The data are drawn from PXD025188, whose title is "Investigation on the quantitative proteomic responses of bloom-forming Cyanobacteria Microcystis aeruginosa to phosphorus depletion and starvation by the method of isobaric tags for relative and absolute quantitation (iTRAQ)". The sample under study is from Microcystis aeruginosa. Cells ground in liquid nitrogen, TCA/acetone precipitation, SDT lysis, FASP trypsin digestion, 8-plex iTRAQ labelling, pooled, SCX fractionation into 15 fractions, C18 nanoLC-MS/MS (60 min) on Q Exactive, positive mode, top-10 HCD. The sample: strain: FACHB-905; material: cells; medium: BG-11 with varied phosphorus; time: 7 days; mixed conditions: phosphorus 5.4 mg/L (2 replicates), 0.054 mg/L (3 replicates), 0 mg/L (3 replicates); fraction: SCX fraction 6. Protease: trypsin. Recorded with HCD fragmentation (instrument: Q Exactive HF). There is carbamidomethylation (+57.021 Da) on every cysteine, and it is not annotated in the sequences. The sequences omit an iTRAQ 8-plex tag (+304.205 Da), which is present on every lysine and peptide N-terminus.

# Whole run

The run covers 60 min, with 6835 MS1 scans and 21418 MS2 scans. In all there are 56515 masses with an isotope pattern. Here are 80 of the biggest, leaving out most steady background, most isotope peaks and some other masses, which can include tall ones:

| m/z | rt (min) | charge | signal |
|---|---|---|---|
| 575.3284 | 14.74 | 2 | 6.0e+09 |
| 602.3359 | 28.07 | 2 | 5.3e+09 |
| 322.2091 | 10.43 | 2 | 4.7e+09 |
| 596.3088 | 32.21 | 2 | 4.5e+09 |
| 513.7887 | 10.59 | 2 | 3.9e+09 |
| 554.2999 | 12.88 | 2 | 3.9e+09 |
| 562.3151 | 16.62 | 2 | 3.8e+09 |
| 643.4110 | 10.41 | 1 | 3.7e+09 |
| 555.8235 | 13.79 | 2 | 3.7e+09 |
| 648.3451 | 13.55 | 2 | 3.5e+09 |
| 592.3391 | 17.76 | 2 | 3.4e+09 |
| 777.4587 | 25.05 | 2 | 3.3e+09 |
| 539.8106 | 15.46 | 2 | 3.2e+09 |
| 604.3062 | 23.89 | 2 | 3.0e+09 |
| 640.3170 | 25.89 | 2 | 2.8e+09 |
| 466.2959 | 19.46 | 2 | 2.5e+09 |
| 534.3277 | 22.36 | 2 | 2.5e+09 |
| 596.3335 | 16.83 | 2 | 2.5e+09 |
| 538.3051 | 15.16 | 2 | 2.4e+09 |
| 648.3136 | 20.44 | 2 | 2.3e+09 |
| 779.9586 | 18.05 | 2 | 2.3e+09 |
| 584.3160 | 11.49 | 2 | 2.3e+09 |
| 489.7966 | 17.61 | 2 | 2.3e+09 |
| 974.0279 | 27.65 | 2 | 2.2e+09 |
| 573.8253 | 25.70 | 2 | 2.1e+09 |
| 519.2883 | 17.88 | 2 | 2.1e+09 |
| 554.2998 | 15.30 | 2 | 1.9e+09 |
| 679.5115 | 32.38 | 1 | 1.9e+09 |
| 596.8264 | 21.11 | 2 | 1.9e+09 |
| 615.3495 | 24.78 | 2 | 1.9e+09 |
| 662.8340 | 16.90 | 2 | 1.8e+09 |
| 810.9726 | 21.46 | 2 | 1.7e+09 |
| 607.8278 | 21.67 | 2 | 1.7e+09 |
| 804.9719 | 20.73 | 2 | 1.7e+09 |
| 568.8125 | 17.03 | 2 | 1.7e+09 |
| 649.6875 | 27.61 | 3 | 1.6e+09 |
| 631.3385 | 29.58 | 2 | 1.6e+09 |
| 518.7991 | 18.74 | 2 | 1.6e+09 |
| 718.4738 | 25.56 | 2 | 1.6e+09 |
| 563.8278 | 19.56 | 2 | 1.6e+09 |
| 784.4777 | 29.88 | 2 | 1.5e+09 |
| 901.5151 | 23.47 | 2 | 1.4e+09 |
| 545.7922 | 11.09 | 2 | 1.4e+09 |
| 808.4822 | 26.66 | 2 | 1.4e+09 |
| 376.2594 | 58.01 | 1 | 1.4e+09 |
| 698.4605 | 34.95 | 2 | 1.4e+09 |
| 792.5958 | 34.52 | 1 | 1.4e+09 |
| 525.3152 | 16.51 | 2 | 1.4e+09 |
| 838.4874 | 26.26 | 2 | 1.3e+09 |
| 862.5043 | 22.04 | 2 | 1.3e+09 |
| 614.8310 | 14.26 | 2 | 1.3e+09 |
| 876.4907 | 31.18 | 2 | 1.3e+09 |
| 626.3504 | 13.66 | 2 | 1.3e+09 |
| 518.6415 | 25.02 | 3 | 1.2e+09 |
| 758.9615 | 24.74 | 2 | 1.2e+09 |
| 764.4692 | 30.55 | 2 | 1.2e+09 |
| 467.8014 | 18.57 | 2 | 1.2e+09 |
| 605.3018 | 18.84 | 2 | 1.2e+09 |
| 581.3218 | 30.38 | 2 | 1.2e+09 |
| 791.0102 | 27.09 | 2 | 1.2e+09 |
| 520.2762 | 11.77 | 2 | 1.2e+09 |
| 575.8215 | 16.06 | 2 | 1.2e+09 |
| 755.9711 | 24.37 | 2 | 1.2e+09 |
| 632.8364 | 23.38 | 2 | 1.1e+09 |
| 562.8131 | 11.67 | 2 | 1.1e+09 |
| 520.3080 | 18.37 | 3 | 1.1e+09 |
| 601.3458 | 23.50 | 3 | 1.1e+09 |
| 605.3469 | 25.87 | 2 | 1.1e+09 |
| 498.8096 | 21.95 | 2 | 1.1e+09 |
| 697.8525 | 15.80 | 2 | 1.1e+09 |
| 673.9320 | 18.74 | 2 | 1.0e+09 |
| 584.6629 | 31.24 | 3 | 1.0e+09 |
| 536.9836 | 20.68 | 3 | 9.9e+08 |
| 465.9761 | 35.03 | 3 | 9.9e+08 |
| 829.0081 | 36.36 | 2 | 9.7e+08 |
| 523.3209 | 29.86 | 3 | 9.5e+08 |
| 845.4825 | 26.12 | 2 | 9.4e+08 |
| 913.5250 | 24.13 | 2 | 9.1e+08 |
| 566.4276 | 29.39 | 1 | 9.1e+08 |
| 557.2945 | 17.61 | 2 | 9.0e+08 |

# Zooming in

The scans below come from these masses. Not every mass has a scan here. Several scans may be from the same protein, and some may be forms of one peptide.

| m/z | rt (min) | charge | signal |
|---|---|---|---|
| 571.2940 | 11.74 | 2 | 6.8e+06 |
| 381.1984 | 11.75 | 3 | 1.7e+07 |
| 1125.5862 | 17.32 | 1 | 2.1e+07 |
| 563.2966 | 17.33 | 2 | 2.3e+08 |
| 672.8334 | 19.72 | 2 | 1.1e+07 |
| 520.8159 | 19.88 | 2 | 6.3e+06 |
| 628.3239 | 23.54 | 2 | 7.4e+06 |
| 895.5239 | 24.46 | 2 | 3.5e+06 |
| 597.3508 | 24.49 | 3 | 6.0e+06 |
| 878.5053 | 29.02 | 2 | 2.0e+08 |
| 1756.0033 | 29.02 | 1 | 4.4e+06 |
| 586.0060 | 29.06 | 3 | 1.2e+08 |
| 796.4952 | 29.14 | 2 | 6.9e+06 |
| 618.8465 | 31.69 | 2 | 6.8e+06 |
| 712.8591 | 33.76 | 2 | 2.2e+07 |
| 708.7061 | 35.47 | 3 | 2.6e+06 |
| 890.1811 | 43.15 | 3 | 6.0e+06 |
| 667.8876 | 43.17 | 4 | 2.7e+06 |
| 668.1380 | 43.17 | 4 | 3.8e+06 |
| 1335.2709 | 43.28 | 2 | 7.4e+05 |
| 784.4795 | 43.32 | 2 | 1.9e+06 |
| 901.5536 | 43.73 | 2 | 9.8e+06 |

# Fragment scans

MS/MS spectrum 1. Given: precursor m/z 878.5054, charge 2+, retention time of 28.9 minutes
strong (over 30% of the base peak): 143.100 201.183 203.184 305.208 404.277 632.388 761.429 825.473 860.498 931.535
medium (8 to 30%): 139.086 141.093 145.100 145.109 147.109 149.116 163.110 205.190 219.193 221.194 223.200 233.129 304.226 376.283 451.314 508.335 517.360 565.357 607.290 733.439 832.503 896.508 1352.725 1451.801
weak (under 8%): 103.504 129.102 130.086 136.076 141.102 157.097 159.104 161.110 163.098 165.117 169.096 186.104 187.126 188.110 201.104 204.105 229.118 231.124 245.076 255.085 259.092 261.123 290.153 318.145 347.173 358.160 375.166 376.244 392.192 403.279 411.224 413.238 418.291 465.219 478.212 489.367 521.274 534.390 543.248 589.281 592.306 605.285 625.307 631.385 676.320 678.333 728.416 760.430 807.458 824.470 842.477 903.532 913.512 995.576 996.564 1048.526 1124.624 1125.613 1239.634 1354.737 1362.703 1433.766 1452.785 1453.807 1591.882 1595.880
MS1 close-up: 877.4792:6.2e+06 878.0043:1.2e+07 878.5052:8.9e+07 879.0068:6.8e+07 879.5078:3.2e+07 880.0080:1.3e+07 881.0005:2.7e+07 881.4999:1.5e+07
Annotation:
| m/z | ion |
|---|---|
| 404.277 | b1 |
| 632.388 | b3 |
| 825.473 | y5 |
| 761.429 | b4 |
| 860.498 | b5 |
| 931.535 | b6 |
| 305.208 | tag ion |
| 565.357 | y3 |
| 517.360 | b2 |
| 896.508 | y6 |
| 376.283 | a1 |
| 451.314 | y1 |
| 733.439 | a4 |
| 508.335 | y2 |
| 1352.725 | y10 |
| 832.503 | a5 |
| 233.129 | internal-PY-CO |
| 141.102 | internal-AP-CO |
| 1124.624 | y8 |
| 728.416 | y4 |
| 995.576 | y7 |
| 489.367 | a2 |
| 1239.634 | y9 |
| 318.145 | internal-PYG |
| 375.166 | internal-PYGG |
| 261.123 | internal-PY |
| 136.076 | imm Y |
| 229.118 | internal-LD |
| 358.160 | internal-LDE |
| 245.076 | internal-DE |
| 169.096 | internal-AP |
| 842.477 | b5-H2O |
| 413.238 | y5²⁺ |
Suggested sequence: VLDEVAPYGGK (prob. 99%)
Source protein: Membrane protein of uknown function UCP014873 (MAE_59180, B0JJ32)

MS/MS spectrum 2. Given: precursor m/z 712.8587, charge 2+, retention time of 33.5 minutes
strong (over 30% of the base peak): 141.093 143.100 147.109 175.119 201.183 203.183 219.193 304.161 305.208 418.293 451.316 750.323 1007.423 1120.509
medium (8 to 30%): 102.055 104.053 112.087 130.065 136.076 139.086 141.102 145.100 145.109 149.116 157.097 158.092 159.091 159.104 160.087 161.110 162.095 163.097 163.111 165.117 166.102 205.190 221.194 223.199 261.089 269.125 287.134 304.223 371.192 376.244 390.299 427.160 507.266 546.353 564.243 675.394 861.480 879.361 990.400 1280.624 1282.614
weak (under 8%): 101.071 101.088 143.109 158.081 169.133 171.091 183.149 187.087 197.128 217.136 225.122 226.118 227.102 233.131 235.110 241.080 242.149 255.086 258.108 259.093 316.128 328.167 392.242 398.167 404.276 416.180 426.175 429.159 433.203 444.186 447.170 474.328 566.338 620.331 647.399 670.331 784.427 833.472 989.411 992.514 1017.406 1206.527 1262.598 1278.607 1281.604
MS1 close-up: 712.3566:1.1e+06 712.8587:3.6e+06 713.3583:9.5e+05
Annotation:
| m/z | ion |
|---|---|
| 175.119 | y1 |
| 304.161 | y2 |
| 418.293 | b1 |
| 750.323 | y5 |
| 1007.423 | y7 |
| 159.091 | imm W |
| 675.394 | b3 |
| 158.092 | y1-NH3 |
| 390.299 | a1 |
| 879.361 | y6 |
| 990.400 | y7-NH3 |
| 546.353 | b2 |
| 112.087 | imm R-NH3 |
| 102.055 | imm E |
| 861.480 | b4 |
| 104.053 | imm M |
| 564.243 | y4 |
| 287.134 | y2-NH3 |
| 101.071 | imm Q |
| 433.203 | y3 |
| 444.186 | internal-QEW |
| 416.180 | y3-NH3 |
| 447.170 | internal-EWM |
| 647.399 | a3 |
| 989.411 | y7-H2O |
| 992.514 | b5 |
| 429.159 | internal-EWM-H2O |
| 426.175 | internal-QEW-H2O |
Suggested sequence: IQEWMEER (prob. 99%)
Source protein: Asparaginase (MAE_16860, B0JVH4)

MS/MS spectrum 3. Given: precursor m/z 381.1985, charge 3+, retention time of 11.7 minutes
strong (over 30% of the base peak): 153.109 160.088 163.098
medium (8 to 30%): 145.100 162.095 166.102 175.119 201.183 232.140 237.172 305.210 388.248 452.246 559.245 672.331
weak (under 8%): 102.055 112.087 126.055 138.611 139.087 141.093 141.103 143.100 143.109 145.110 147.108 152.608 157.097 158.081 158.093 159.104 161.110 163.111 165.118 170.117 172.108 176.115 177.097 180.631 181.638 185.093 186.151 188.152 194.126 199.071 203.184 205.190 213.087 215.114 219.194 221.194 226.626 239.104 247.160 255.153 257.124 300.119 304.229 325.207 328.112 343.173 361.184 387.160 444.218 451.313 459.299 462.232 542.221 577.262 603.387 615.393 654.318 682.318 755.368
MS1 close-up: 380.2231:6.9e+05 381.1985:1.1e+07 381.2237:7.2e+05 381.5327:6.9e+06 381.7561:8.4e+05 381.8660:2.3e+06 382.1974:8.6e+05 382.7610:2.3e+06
Annotation:
| m/z | ion |
|---|---|
| 559.245 | y5-H2O |
| 232.140 | y2 |
| 305.210 | tag ion |
| 452.246 | b1 |
| 175.119 | y1 |
| 672.331 | y6-H2O |
| 158.093 | y1-NH3 |
| 444.218 | y4-H2O |
| 361.184 | y3 |
| 112.087 | imm R-NH3 |
| 462.232 | y4 |
| 577.262 | y5 |
| 215.114 | y2-NH3 |
| 343.173 | y3-H2O |
| 102.055 | imm E |
Suggested sequence: M[Oxidation]IDTEGR (prob. 99%)
Source protein: Large ribosomal subunit protein bL31 (rpmE, B0JY33)

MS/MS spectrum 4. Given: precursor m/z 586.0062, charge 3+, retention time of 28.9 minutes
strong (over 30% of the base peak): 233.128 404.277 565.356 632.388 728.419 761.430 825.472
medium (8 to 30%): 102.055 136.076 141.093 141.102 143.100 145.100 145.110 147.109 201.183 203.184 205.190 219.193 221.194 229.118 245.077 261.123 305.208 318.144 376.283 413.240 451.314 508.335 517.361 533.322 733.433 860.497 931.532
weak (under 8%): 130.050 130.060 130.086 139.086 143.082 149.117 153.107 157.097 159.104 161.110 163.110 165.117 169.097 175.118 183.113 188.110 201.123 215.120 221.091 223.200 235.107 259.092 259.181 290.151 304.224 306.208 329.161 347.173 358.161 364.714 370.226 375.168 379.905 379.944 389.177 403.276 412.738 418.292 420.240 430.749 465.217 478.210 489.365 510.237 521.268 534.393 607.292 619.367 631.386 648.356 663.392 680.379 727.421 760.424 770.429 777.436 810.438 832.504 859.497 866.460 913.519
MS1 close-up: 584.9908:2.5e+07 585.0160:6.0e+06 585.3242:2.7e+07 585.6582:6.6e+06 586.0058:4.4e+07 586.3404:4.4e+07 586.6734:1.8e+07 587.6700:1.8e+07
Same neutral mass as scan 1, in a different charge state and at about the same time. The peaks in common include scan 1's b5, b6, y1, y2, y3, y4, y5 and y5²⁺.
Annotation:
| m/z | ion |
|---|---|
| 761.430 | b4 |
| 233.128 | internal-PY-CO |
| 404.277 | b1 |
| 565.356 | y3 |
| 632.388 | b3 |
| 728.419 | y4 |
| 825.472 | y5 |
| 860.497 | b5 |
| 136.076 | imm Y |
| 305.208 | tag ion |
| 508.335 | y2 |
| 517.361 | b2 |
| 413.240 | y5²⁺ |
| 102.055 | imm E |
| 451.314 | y1 |
| 261.123 | internal-PY |
| 931.532 | b6 |
| 245.077 | internal-DE |
| 733.433 | a4 |
| 376.283 | a1 |
| 141.102 | internal-AP-CO |
| 229.118 | internal-LD |
| 318.144 | internal-PYG |
| 832.504 | a5 |
| 169.097 | internal-AP |
| 358.161 | internal-LDE |
| 364.714 | y4²⁺ |
| 221.091 | internal-YG |
| 489.365 | a2 |
| 913.519 | b6-H2O |
| 389.177 | internal-APYG |
| 201.123 | internal-LD-CO |
Suggested sequence: VLDEVAPYGGK (prob. 99%)
Source protein: Membrane protein of uknown function UCP014873 (MAE_59180, B0JJ32)

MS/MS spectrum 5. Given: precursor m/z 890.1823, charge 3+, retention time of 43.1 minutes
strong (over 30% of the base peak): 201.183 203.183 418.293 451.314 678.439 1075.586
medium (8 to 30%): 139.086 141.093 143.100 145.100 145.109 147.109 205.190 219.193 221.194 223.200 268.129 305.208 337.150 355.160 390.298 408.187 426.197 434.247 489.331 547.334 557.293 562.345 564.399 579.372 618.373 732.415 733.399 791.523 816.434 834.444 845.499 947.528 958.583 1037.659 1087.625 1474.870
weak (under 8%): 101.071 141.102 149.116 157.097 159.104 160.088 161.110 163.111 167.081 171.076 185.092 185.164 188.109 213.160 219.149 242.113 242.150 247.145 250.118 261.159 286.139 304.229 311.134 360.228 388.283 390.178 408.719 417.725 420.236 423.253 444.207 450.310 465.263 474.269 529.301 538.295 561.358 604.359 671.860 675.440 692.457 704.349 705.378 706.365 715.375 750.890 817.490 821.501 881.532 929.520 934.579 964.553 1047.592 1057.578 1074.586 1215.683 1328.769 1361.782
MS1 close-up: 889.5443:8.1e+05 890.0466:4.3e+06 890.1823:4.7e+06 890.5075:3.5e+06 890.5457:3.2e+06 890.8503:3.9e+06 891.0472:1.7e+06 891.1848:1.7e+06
Annotation:
| m/z | ion |
|---|---|
| 1075.586 | b7 |
| 451.314 | y1 |
| 678.439 | y3 |
| 305.208 | tag ion |
| 579.372 | y2 |
| 791.523 | y4 |
| 562.345 | y2-NH3 |
| 733.399 | b4 |
| 268.129 | internal-PST-H2O |
| 947.528 | b6 |
| 434.247 | b1 |
| 834.444 | b5 |
| 1037.659 | y6 |
| 547.334 | b2 |
| 816.434 | b5-H2O |
| 561.358 | y2-H2O |
| 101.071 | imm Q |
| 1047.592 | a7 |
| 444.207 | internal-PSTSA |
| 929.520 | b6-H2O |
| 1057.578 | b7-H2O |
| 360.228 | internal-LFV |
| 604.359 | b3 |
| 286.139 | internal-PST |
Suggested sequence: ELGETLQPSTSALFVLVQK (prob. 99%)
Source protein: Membrane protein of uknown function UCP014873 (MAE_59180, B0JJ32)

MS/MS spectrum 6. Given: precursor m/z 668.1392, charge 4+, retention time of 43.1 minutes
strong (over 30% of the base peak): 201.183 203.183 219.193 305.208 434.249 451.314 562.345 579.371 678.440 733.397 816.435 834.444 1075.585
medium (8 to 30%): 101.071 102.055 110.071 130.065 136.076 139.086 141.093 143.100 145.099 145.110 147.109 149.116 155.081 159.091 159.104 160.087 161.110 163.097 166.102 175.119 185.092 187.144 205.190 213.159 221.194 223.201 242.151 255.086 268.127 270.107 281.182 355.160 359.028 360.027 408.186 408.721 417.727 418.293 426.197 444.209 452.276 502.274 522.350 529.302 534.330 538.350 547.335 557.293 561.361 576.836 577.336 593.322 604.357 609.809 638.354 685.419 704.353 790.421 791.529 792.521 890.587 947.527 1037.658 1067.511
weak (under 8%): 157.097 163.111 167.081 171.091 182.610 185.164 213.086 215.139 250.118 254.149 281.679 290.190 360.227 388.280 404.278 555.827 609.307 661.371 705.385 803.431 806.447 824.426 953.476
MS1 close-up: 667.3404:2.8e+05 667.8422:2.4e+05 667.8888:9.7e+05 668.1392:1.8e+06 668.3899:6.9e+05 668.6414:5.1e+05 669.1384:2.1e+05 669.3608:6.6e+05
Annotation:
| m/z | ion |
|---|---|
| 451.314 | y1 |
| 834.444 | b5 |
| 305.208 | tag ion |
| 733.397 | b4 |
| 434.249 | b1 |
| 562.345 | y2-NH3 |
| 816.435 | b5-H2O |
| 678.440 | y3 |
| 579.371 | y2 |
| 1075.585 | b7 |
| 547.335 | b2 |
| 101.071 | imm Q |
| 791.529 | y4 |
| 947.527 | b6 |
| 102.055 | imm E |
| 604.357 | b3 |
| 561.361 | y2-H2O |
| 1037.658 | y6 |
| 890.587 | y5 |
| 806.447 | a5 |
| 281.679 | y2-NH3²⁺ |
| 360.227 | internal-LFV |
| 290.190 | y2²⁺ |
Suggested sequence: ELGETLQPSTSALFVLVQK as its M+1 isotope (prob. 98%)
Source protein: Membrane protein of uknown function UCP014873 (MAE_59180, B0JJ32)

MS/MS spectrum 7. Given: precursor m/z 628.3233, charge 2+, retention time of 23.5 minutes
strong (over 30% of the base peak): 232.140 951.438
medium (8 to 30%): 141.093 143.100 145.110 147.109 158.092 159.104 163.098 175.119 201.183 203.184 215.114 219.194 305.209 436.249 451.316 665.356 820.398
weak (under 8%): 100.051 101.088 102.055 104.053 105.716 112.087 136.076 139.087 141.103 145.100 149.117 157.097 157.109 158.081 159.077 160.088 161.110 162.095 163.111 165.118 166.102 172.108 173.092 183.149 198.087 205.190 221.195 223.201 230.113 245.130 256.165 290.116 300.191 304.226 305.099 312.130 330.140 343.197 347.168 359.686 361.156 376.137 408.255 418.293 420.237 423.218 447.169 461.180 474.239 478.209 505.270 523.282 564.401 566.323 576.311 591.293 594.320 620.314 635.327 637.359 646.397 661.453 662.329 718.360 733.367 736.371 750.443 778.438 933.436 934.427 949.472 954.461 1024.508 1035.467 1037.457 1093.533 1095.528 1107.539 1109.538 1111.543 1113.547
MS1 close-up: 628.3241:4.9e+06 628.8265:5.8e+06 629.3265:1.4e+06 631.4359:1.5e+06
Annotation:
| m/z | ion |
|---|---|
| 232.140 | y2 |
| 175.119 | y1 |
| 436.249 | b1 |
| 820.398 | y8 |
| 158.092 | y1-NH3 |
| 665.356 | b4 |
| 215.114 | y2-NH3 |
| 112.087 | imm R-NH3 |
| 594.320 | b3 |
| 733.367 | y7 |
| 778.438 | b5 |
| 408.255 | a1 |
| 104.053 | imm M |
| 523.282 | b2 |
| 662.329 | y6 |
| 330.140 | y3-NH3 |
| 347.168 | y3 |
| 230.113 | internal-SAA |
| 478.209 | y4 |
| 461.180 | y4-NH3 |
| 343.197 | internal-SAAL |
| 1024.508 | b7 |
| 591.293 | y5 |
| 505.270 | b2-H2O |
| 576.311 | b3-H2O |
| 256.165 | internal-AAL |
| 566.323 | a3 |
| 157.109 | y1-H2O |
Suggested sequence: MSAALMDGR (prob. 99%)
Source protein: Asparaginase (MAE_16860, B0JVH4)

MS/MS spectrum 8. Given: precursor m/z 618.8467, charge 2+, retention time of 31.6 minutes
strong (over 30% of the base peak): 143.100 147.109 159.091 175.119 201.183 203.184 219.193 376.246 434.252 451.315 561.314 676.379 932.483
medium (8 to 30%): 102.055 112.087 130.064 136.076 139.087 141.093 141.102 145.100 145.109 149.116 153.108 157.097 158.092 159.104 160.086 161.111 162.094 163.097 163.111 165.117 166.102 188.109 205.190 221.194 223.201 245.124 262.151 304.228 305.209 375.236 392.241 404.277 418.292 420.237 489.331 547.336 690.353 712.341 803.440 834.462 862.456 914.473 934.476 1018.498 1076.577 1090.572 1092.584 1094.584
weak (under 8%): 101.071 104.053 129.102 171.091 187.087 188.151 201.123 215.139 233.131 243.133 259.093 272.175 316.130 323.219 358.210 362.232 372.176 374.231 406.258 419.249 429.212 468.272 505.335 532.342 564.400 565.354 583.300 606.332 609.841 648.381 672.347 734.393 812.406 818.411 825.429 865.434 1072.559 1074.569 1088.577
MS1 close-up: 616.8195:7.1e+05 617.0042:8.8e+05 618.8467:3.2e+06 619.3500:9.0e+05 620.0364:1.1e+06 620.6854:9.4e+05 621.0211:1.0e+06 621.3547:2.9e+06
Annotation:
| m/z | ion |
|---|---|
| 175.119 | y1 |
| 434.252 | b1 |
| 159.091 | imm W |
| 676.379 | b3 |
| 561.314 | y4 |
| 305.209 | tag ion |
| 803.440 | y6 |
| 158.092 | y1-NH3 |
| 547.336 | b2 |
| 245.124 | y2-NH3 |
| 102.055 | imm E |
| 862.456 | b4 |
| 112.087 | imm R-NH3 |
| 262.151 | y2 |
| 690.353 | y5 |
| 375.236 | y3 |
| 834.462 | a4 |
| 406.258 | a1 |
| 358.210 | y3-NH3 |
| 609.841 | precursor-H2O²⁺ |
| 429.212 | internal-LEW |
| 672.347 | y5-H2O |
| 648.381 | a3 |
Suggested sequence: ELEWLSR (prob. 99%)
Source protein: ABC-transporter ATP-binding protein (MAE_03420, B0JN00)

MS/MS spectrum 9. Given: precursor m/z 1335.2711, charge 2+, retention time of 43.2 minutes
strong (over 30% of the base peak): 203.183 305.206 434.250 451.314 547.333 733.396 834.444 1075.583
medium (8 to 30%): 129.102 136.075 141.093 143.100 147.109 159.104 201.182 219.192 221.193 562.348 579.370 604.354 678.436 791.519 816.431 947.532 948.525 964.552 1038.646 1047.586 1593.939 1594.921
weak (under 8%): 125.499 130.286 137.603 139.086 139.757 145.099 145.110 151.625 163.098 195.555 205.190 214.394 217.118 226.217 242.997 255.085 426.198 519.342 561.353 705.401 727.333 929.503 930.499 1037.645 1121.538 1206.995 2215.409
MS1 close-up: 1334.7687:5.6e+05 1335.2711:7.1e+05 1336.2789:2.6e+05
Annotation:
| m/z | ion |
|---|---|
| 434.250 | b1 |
| 1075.583 | b7 |
| 451.314 | y1 |
| 733.396 | b4 |
| 834.444 | b5 |
| 547.333 | b2 |
| 678.436 | y3 |
| 816.431 | b5-H2O |
| 562.348 | y2-NH3 |
| 604.354 | b3 |
| 947.532 | b6 |
| 1593.939 | y12 |
| 579.370 | y2 |
| 1047.586 | a7 |
| 791.519 | y4 |
| 1038.646 | y6 isotope |
| 1037.645 | y6 |
| 519.342 | a2 |
| 705.401 | a4 |
Suggested sequence: ELGETLQPSTSALFVLVQK as its M+1 isotope (prob. 99%)
Source protein: Membrane protein of uknown function UCP014873 (MAE_59180, B0JJ32)

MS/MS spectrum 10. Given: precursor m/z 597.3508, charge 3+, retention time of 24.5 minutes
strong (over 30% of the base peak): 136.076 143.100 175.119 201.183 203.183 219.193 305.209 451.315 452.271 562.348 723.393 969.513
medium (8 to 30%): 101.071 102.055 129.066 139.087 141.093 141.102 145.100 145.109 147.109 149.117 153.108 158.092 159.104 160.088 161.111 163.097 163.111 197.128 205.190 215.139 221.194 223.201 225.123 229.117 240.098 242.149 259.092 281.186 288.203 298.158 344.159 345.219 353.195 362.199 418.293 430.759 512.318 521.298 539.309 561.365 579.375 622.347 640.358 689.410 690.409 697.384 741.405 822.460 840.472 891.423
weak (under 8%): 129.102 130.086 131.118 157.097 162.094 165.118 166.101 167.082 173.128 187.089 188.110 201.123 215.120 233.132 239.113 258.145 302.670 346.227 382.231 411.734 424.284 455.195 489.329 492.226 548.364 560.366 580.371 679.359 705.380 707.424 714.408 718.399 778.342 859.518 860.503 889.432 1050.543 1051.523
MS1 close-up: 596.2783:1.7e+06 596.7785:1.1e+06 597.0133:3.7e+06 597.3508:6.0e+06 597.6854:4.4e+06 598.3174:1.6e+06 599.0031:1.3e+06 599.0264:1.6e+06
Annotation:
| m/z | ion |
|---|---|
| 451.315 | y1 |
| 723.393 | b4-H2O |
| 969.513 | b6 |
| 305.209 | tag ion |
| 562.348 | y2-NH3 |
| 741.405 | b4 |
| 101.071 | imm Q |
| 102.055 | imm E |
| 690.409 | y3-NH3 |
| 579.375 | y2 |
| 539.309 | b2 |
| 840.472 | b5 |
| 622.347 | b3-H2O |
| 561.365 | y2-H2O |
| 822.460 | b5-H2O |
| 640.358 | b3 |
| 521.298 | b2-H2O |
| 424.284 | a1 |
| 707.424 | y3 |
Suggested sequence: FSTTVELQQK as its M+1 isotope (prob. 90%)
Source protein: Uncharacterized protein (MAE_03400, B0JMZ8)
Apparently also in the isolation window: LAAEIGAPPSQK [z=3] - b2 489.329, b3 560.366, b4 689.410, b6 859.518, y5 860.503

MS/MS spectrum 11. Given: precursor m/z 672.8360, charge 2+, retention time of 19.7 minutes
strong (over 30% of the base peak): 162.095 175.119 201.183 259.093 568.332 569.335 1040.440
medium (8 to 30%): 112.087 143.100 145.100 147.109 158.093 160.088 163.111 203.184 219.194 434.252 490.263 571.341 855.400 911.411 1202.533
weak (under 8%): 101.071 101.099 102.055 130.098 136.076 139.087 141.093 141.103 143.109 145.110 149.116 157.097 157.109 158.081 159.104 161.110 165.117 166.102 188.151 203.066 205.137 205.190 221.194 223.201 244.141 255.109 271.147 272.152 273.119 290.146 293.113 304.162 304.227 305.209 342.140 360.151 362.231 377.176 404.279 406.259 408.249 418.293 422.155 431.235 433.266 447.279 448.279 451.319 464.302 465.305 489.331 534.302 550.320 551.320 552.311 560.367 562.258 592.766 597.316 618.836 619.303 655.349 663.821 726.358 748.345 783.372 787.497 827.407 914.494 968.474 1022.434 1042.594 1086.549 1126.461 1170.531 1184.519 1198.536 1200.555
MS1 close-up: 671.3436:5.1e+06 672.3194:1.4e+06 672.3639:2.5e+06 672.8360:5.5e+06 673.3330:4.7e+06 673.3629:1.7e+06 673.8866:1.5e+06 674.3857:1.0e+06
Annotation:
| m/z | ion |
|---|---|
| 175.119 | y1 |
| 434.252 | b1 |
| 158.093 | y1-NH3 |
| 911.411 | y7 |
| 490.263 | y4 |
| 855.400 | b4 |
| 112.087 | imm R-NH3 |
| 136.076 | imm Y |
| 305.209 | tag ion |
| 619.303 | y5 |
| 273.119 | y2-NH3 |
| 726.358 | b3 |
| 102.055 | imm E |
| 360.151 | y3-NH3 |
| 377.176 | y3 |
| 597.316 | b2 |
| 290.146 | y2 |
| 748.345 | y6 |
| 1170.531 | b7 |
| 422.155 | internal-YEE |
| 968.474 | b5 |
| 663.821 | precursor-H2O²⁺ |
| 406.259 | a1 |
| 157.109 | y1-H2O |
| 827.407 | a4 |
Suggested sequence: EYEELSDR (prob. 90%)
Source protein: ABC-transporter ATP-binding protein (MAE_03420, B0JN00)

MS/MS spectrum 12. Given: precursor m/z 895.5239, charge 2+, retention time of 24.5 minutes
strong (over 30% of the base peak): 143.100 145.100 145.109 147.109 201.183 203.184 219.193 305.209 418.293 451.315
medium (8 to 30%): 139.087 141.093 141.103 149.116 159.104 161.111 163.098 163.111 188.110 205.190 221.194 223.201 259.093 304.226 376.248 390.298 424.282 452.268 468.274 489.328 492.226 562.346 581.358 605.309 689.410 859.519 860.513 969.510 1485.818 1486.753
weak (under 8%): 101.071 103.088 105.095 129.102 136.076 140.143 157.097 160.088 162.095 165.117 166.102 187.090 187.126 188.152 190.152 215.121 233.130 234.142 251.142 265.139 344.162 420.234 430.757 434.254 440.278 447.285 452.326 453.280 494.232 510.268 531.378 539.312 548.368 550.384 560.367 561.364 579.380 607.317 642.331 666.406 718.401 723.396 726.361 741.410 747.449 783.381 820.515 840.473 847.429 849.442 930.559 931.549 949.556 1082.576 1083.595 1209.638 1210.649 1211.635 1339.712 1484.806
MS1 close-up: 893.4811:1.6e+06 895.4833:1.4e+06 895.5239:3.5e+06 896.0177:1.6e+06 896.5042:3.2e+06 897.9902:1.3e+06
Annotation:
| m/z | ion |
|---|---|
| 451.315 | y1 |
| 418.293 | b1 |
| 305.209 | tag ion |
| 860.513 | y5 |
| 689.410 | b4 |
| 489.328 | b2 |
| 562.346 | y2-NH3 |
| 859.519 | b6 |
| 390.298 | a1 |
| 930.559 | b7 |
| 560.367 | b3 |
| 579.380 | y2 |
| 101.071 | imm Q |
| 561.364 | y2-H2O |
| 931.549 | y6 |
| 666.406 | y3 |
Suggested sequence: LAAEIGAPPSQK (prob. 90%)
Source protein: Beta-carotene ketolase (crtO, B0JJ20)

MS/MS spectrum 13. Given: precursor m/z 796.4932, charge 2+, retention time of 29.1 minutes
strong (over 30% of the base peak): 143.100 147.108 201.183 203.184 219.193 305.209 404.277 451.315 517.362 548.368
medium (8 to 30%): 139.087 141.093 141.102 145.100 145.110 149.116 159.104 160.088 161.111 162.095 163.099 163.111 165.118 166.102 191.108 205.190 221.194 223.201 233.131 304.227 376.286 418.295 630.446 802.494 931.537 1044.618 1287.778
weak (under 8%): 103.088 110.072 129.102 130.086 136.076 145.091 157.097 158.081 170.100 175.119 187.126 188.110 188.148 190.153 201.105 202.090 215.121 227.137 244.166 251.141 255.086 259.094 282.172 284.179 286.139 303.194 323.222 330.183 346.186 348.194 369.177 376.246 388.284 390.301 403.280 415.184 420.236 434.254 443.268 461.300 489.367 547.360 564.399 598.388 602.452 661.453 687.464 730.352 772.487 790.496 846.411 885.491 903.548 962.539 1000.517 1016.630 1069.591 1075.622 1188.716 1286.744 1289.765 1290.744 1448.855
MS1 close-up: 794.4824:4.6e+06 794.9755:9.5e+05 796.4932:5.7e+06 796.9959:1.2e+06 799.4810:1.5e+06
Annotation:
| m/z | ion |
|---|---|
| 548.368 | y2 |
| 305.209 | tag ion |
| 451.315 | y1 |
| 931.537 | b5 |
| 802.494 | b4 |
| 1044.618 | b6 |
| 661.453 | y3 |
| 790.496 | y4 |
| 772.487 | y4-H2O |
Suggested sequence: NNLREIPK (prob. 25%)
Source protein: McyD protein (mcyD, B0JPV8), if the peptide is right

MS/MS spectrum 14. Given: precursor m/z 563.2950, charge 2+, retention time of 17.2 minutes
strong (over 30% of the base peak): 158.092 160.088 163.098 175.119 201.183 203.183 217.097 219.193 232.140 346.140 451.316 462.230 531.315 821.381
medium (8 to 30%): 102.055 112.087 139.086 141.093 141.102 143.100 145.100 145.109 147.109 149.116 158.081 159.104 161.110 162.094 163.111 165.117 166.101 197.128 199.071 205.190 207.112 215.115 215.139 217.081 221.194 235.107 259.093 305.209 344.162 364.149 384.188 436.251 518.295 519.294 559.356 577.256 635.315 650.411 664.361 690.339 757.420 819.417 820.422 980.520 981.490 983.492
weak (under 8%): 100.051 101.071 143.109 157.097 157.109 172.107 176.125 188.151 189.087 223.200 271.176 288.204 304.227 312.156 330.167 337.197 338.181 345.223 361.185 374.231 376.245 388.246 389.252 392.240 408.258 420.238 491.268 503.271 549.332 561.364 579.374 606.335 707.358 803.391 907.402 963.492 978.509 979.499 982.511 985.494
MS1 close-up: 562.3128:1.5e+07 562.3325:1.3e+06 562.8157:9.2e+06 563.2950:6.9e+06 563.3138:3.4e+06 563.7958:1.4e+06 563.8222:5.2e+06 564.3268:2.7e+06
Against scan 3, the neutral mass is about 16.00 Da lighter. Recurring here: that scan's y1, y2, y3, y4 and y5. Moved by the same mass: scan 3's b1 to 436.251.
Annotation:
| m/z | ion |
|---|---|
| 175.119 | y1 |
| 232.140 | y2 |
| 462.230 | y4 |
| 158.092 | y1-NH3 |
| 102.055 | imm E |
| 436.251 | b1 |
| 305.209 | tag ion |
| 112.087 | imm R-NH3 |
| 215.115 | y2-NH3 |
| 690.339 | y6 |
| 664.361 | b3 |
| 577.256 | y5 |
| 176.125 | y1 isotope |
| 549.332 | b2 |
| 408.258 | a1 |
| 157.109 | y1-H2O |
| 361.185 | y3 |
Suggested sequence: MIDTEGR (prob. 98%)
Source protein: Large ribosomal subunit protein bL31 (rpmE, B0JY33)

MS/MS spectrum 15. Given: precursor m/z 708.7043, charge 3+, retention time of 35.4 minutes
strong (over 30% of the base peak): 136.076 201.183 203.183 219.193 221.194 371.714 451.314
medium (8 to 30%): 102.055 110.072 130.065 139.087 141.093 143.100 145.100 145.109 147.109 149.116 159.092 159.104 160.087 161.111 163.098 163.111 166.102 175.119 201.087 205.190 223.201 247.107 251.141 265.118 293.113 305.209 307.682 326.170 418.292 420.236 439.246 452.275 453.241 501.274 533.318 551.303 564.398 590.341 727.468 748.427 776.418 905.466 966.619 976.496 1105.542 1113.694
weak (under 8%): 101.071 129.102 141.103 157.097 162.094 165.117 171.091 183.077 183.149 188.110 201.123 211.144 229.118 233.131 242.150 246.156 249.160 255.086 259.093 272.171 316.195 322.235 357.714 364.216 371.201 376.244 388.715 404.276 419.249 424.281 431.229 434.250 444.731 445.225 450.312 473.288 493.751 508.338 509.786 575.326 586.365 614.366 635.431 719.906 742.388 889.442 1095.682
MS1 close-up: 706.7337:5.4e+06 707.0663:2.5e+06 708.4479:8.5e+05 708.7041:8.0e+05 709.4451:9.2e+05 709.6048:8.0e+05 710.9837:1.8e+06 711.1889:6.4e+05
Annotation:
| m/z | ion |
|---|---|
| 136.076 | imm Y |
| 451.314 | y1 |
| 420.236 | b1 |
| 564.398 | y2 |
| 305.209 | tag ion |
| 102.055 | imm E |
| 590.341 | b3 |
| 905.466 | b5 |
| 1105.542 | b7 |
| 776.418 | b4 |
| 159.092 | imm W |
| 976.496 | b6 |
| 533.318 | b2 |
| 748.427 | a4 |
Suggested sequence: DLGWEAEYEYIK (prob. 99%)
Source protein: Glycoside hydrolase family 57 (MAE_60830, B0JK51)

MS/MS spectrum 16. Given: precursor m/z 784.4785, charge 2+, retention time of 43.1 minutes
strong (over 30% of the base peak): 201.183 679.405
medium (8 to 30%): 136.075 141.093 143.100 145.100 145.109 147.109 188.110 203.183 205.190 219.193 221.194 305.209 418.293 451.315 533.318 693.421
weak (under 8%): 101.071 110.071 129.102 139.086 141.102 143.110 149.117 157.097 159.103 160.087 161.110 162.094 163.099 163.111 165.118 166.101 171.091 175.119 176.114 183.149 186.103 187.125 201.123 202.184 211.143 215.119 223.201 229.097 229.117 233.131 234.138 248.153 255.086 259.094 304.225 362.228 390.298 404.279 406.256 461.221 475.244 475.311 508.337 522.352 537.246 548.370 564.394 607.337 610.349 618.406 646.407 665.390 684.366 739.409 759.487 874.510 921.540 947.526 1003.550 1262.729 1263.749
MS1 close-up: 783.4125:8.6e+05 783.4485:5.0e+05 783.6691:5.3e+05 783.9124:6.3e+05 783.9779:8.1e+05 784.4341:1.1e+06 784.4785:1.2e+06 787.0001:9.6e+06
Annotation:
| m/z | ion |
|---|---|
| 533.318 | b2 |
| 451.315 | y1 |
| 418.293 | b1 |
| 305.209 | tag ion |
| 874.510 | b5 |
| 646.407 | b3 |
| 564.394 | y2 |
| 390.298 | a1 |
| 759.487 | b4 |
| 1003.550 | b6 |
| 618.406 | a3 |
| 921.540 | y5 |
Suggested sequence: LDILDELK as its M+1 isotope (prob. 90%)
Source protein: DUF29 domain-containing protein (MAE_22520, B0JG69)

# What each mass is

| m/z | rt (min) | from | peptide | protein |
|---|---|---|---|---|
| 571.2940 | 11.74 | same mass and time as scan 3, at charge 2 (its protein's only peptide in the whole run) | M[Oxidation]IDTEGR | rpmE (rests on one peptide) |
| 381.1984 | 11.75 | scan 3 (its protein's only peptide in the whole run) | M[Oxidation]IDTEGR | rpmE (rests on one peptide) |
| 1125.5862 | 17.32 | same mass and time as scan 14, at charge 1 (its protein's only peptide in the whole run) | MIDTEGR | rpmE (rests on one peptide) |
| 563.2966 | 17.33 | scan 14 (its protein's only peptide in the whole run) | MIDTEGR | rpmE (rests on one peptide) |
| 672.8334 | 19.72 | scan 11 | EYEELSDR | ABC-transporter ATP-binding protein (B0JN00) |
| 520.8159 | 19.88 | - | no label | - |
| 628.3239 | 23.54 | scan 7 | MSAALMDGR | Asparaginase (B0JVH4) |
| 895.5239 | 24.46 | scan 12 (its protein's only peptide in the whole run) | LAAEIGAPPSQK | crtO (rests on one peptide) |
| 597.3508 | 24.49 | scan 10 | FSTTVELQQK as its M+1 isotope | Uncharacterized protein (B0JMZ8) |
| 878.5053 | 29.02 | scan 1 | VLDEVAPYGGK | Membrane protein of uknown function UCP014873 (B0JJ32) |
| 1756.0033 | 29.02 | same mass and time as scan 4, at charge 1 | VLDEVAPYGGK | Membrane protein of uknown function UCP014873 (B0JJ32) |
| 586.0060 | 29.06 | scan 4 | VLDEVAPYGGK | Membrane protein of uknown function UCP014873 (B0JJ32) |
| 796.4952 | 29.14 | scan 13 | NNLREIPK (only a guess) | mcyD, if the peptide is right |
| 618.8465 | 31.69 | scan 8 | ELEWLSR | ABC-transporter ATP-binding protein (B0JN00) |
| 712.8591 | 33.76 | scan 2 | IQEWMEER | Asparaginase (B0JVH4) |
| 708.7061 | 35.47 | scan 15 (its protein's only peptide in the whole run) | DLGWEAEYEYIK | Glycoside hydrolase family 57 (B0JK51) (rests on one peptide) |
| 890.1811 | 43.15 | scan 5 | ELGETLQPSTSALFVLVQK | Membrane protein of uknown function UCP014873 (B0JJ32) |
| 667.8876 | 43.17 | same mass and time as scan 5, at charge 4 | ELGETLQPSTSALFVLVQK | Membrane protein of uknown function UCP014873 (B0JJ32) |
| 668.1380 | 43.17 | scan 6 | ELGETLQPSTSALFVLVQK as its M+1 isotope | Membrane protein of uknown function UCP014873 (B0JJ32) |
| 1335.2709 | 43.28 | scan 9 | ELGETLQPSTSALFVLVQK as its M+1 isotope | Membrane protein of uknown function UCP014873 (B0JJ32) |
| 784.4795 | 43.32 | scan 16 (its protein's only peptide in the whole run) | LDILDELK as its M+1 isotope | DUF29 domain-containing protein (B0JG69) (rests on one peptide) |
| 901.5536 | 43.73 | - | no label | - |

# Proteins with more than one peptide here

- Scans 1, 4, 5, 6 and 9: 2 peptides of Membrane protein of uknown function UCP014873 (MAE_59180, B0JJ32). These scans cover residues 106-124 and 130-140 of its 168 residues.
- Scans 2 and 7: 2 peptides of Asparaginase (MAE_16860, B0JVH4). These scans cover residues 80-88 and 144-151 of its 314 residues.
- Scans 8 and 11: 2 peptides of ABC-transporter ATP-binding protein (MAE_03420, B0JN00). These scans cover residues 100-107 and 269-275 of its 629 residues.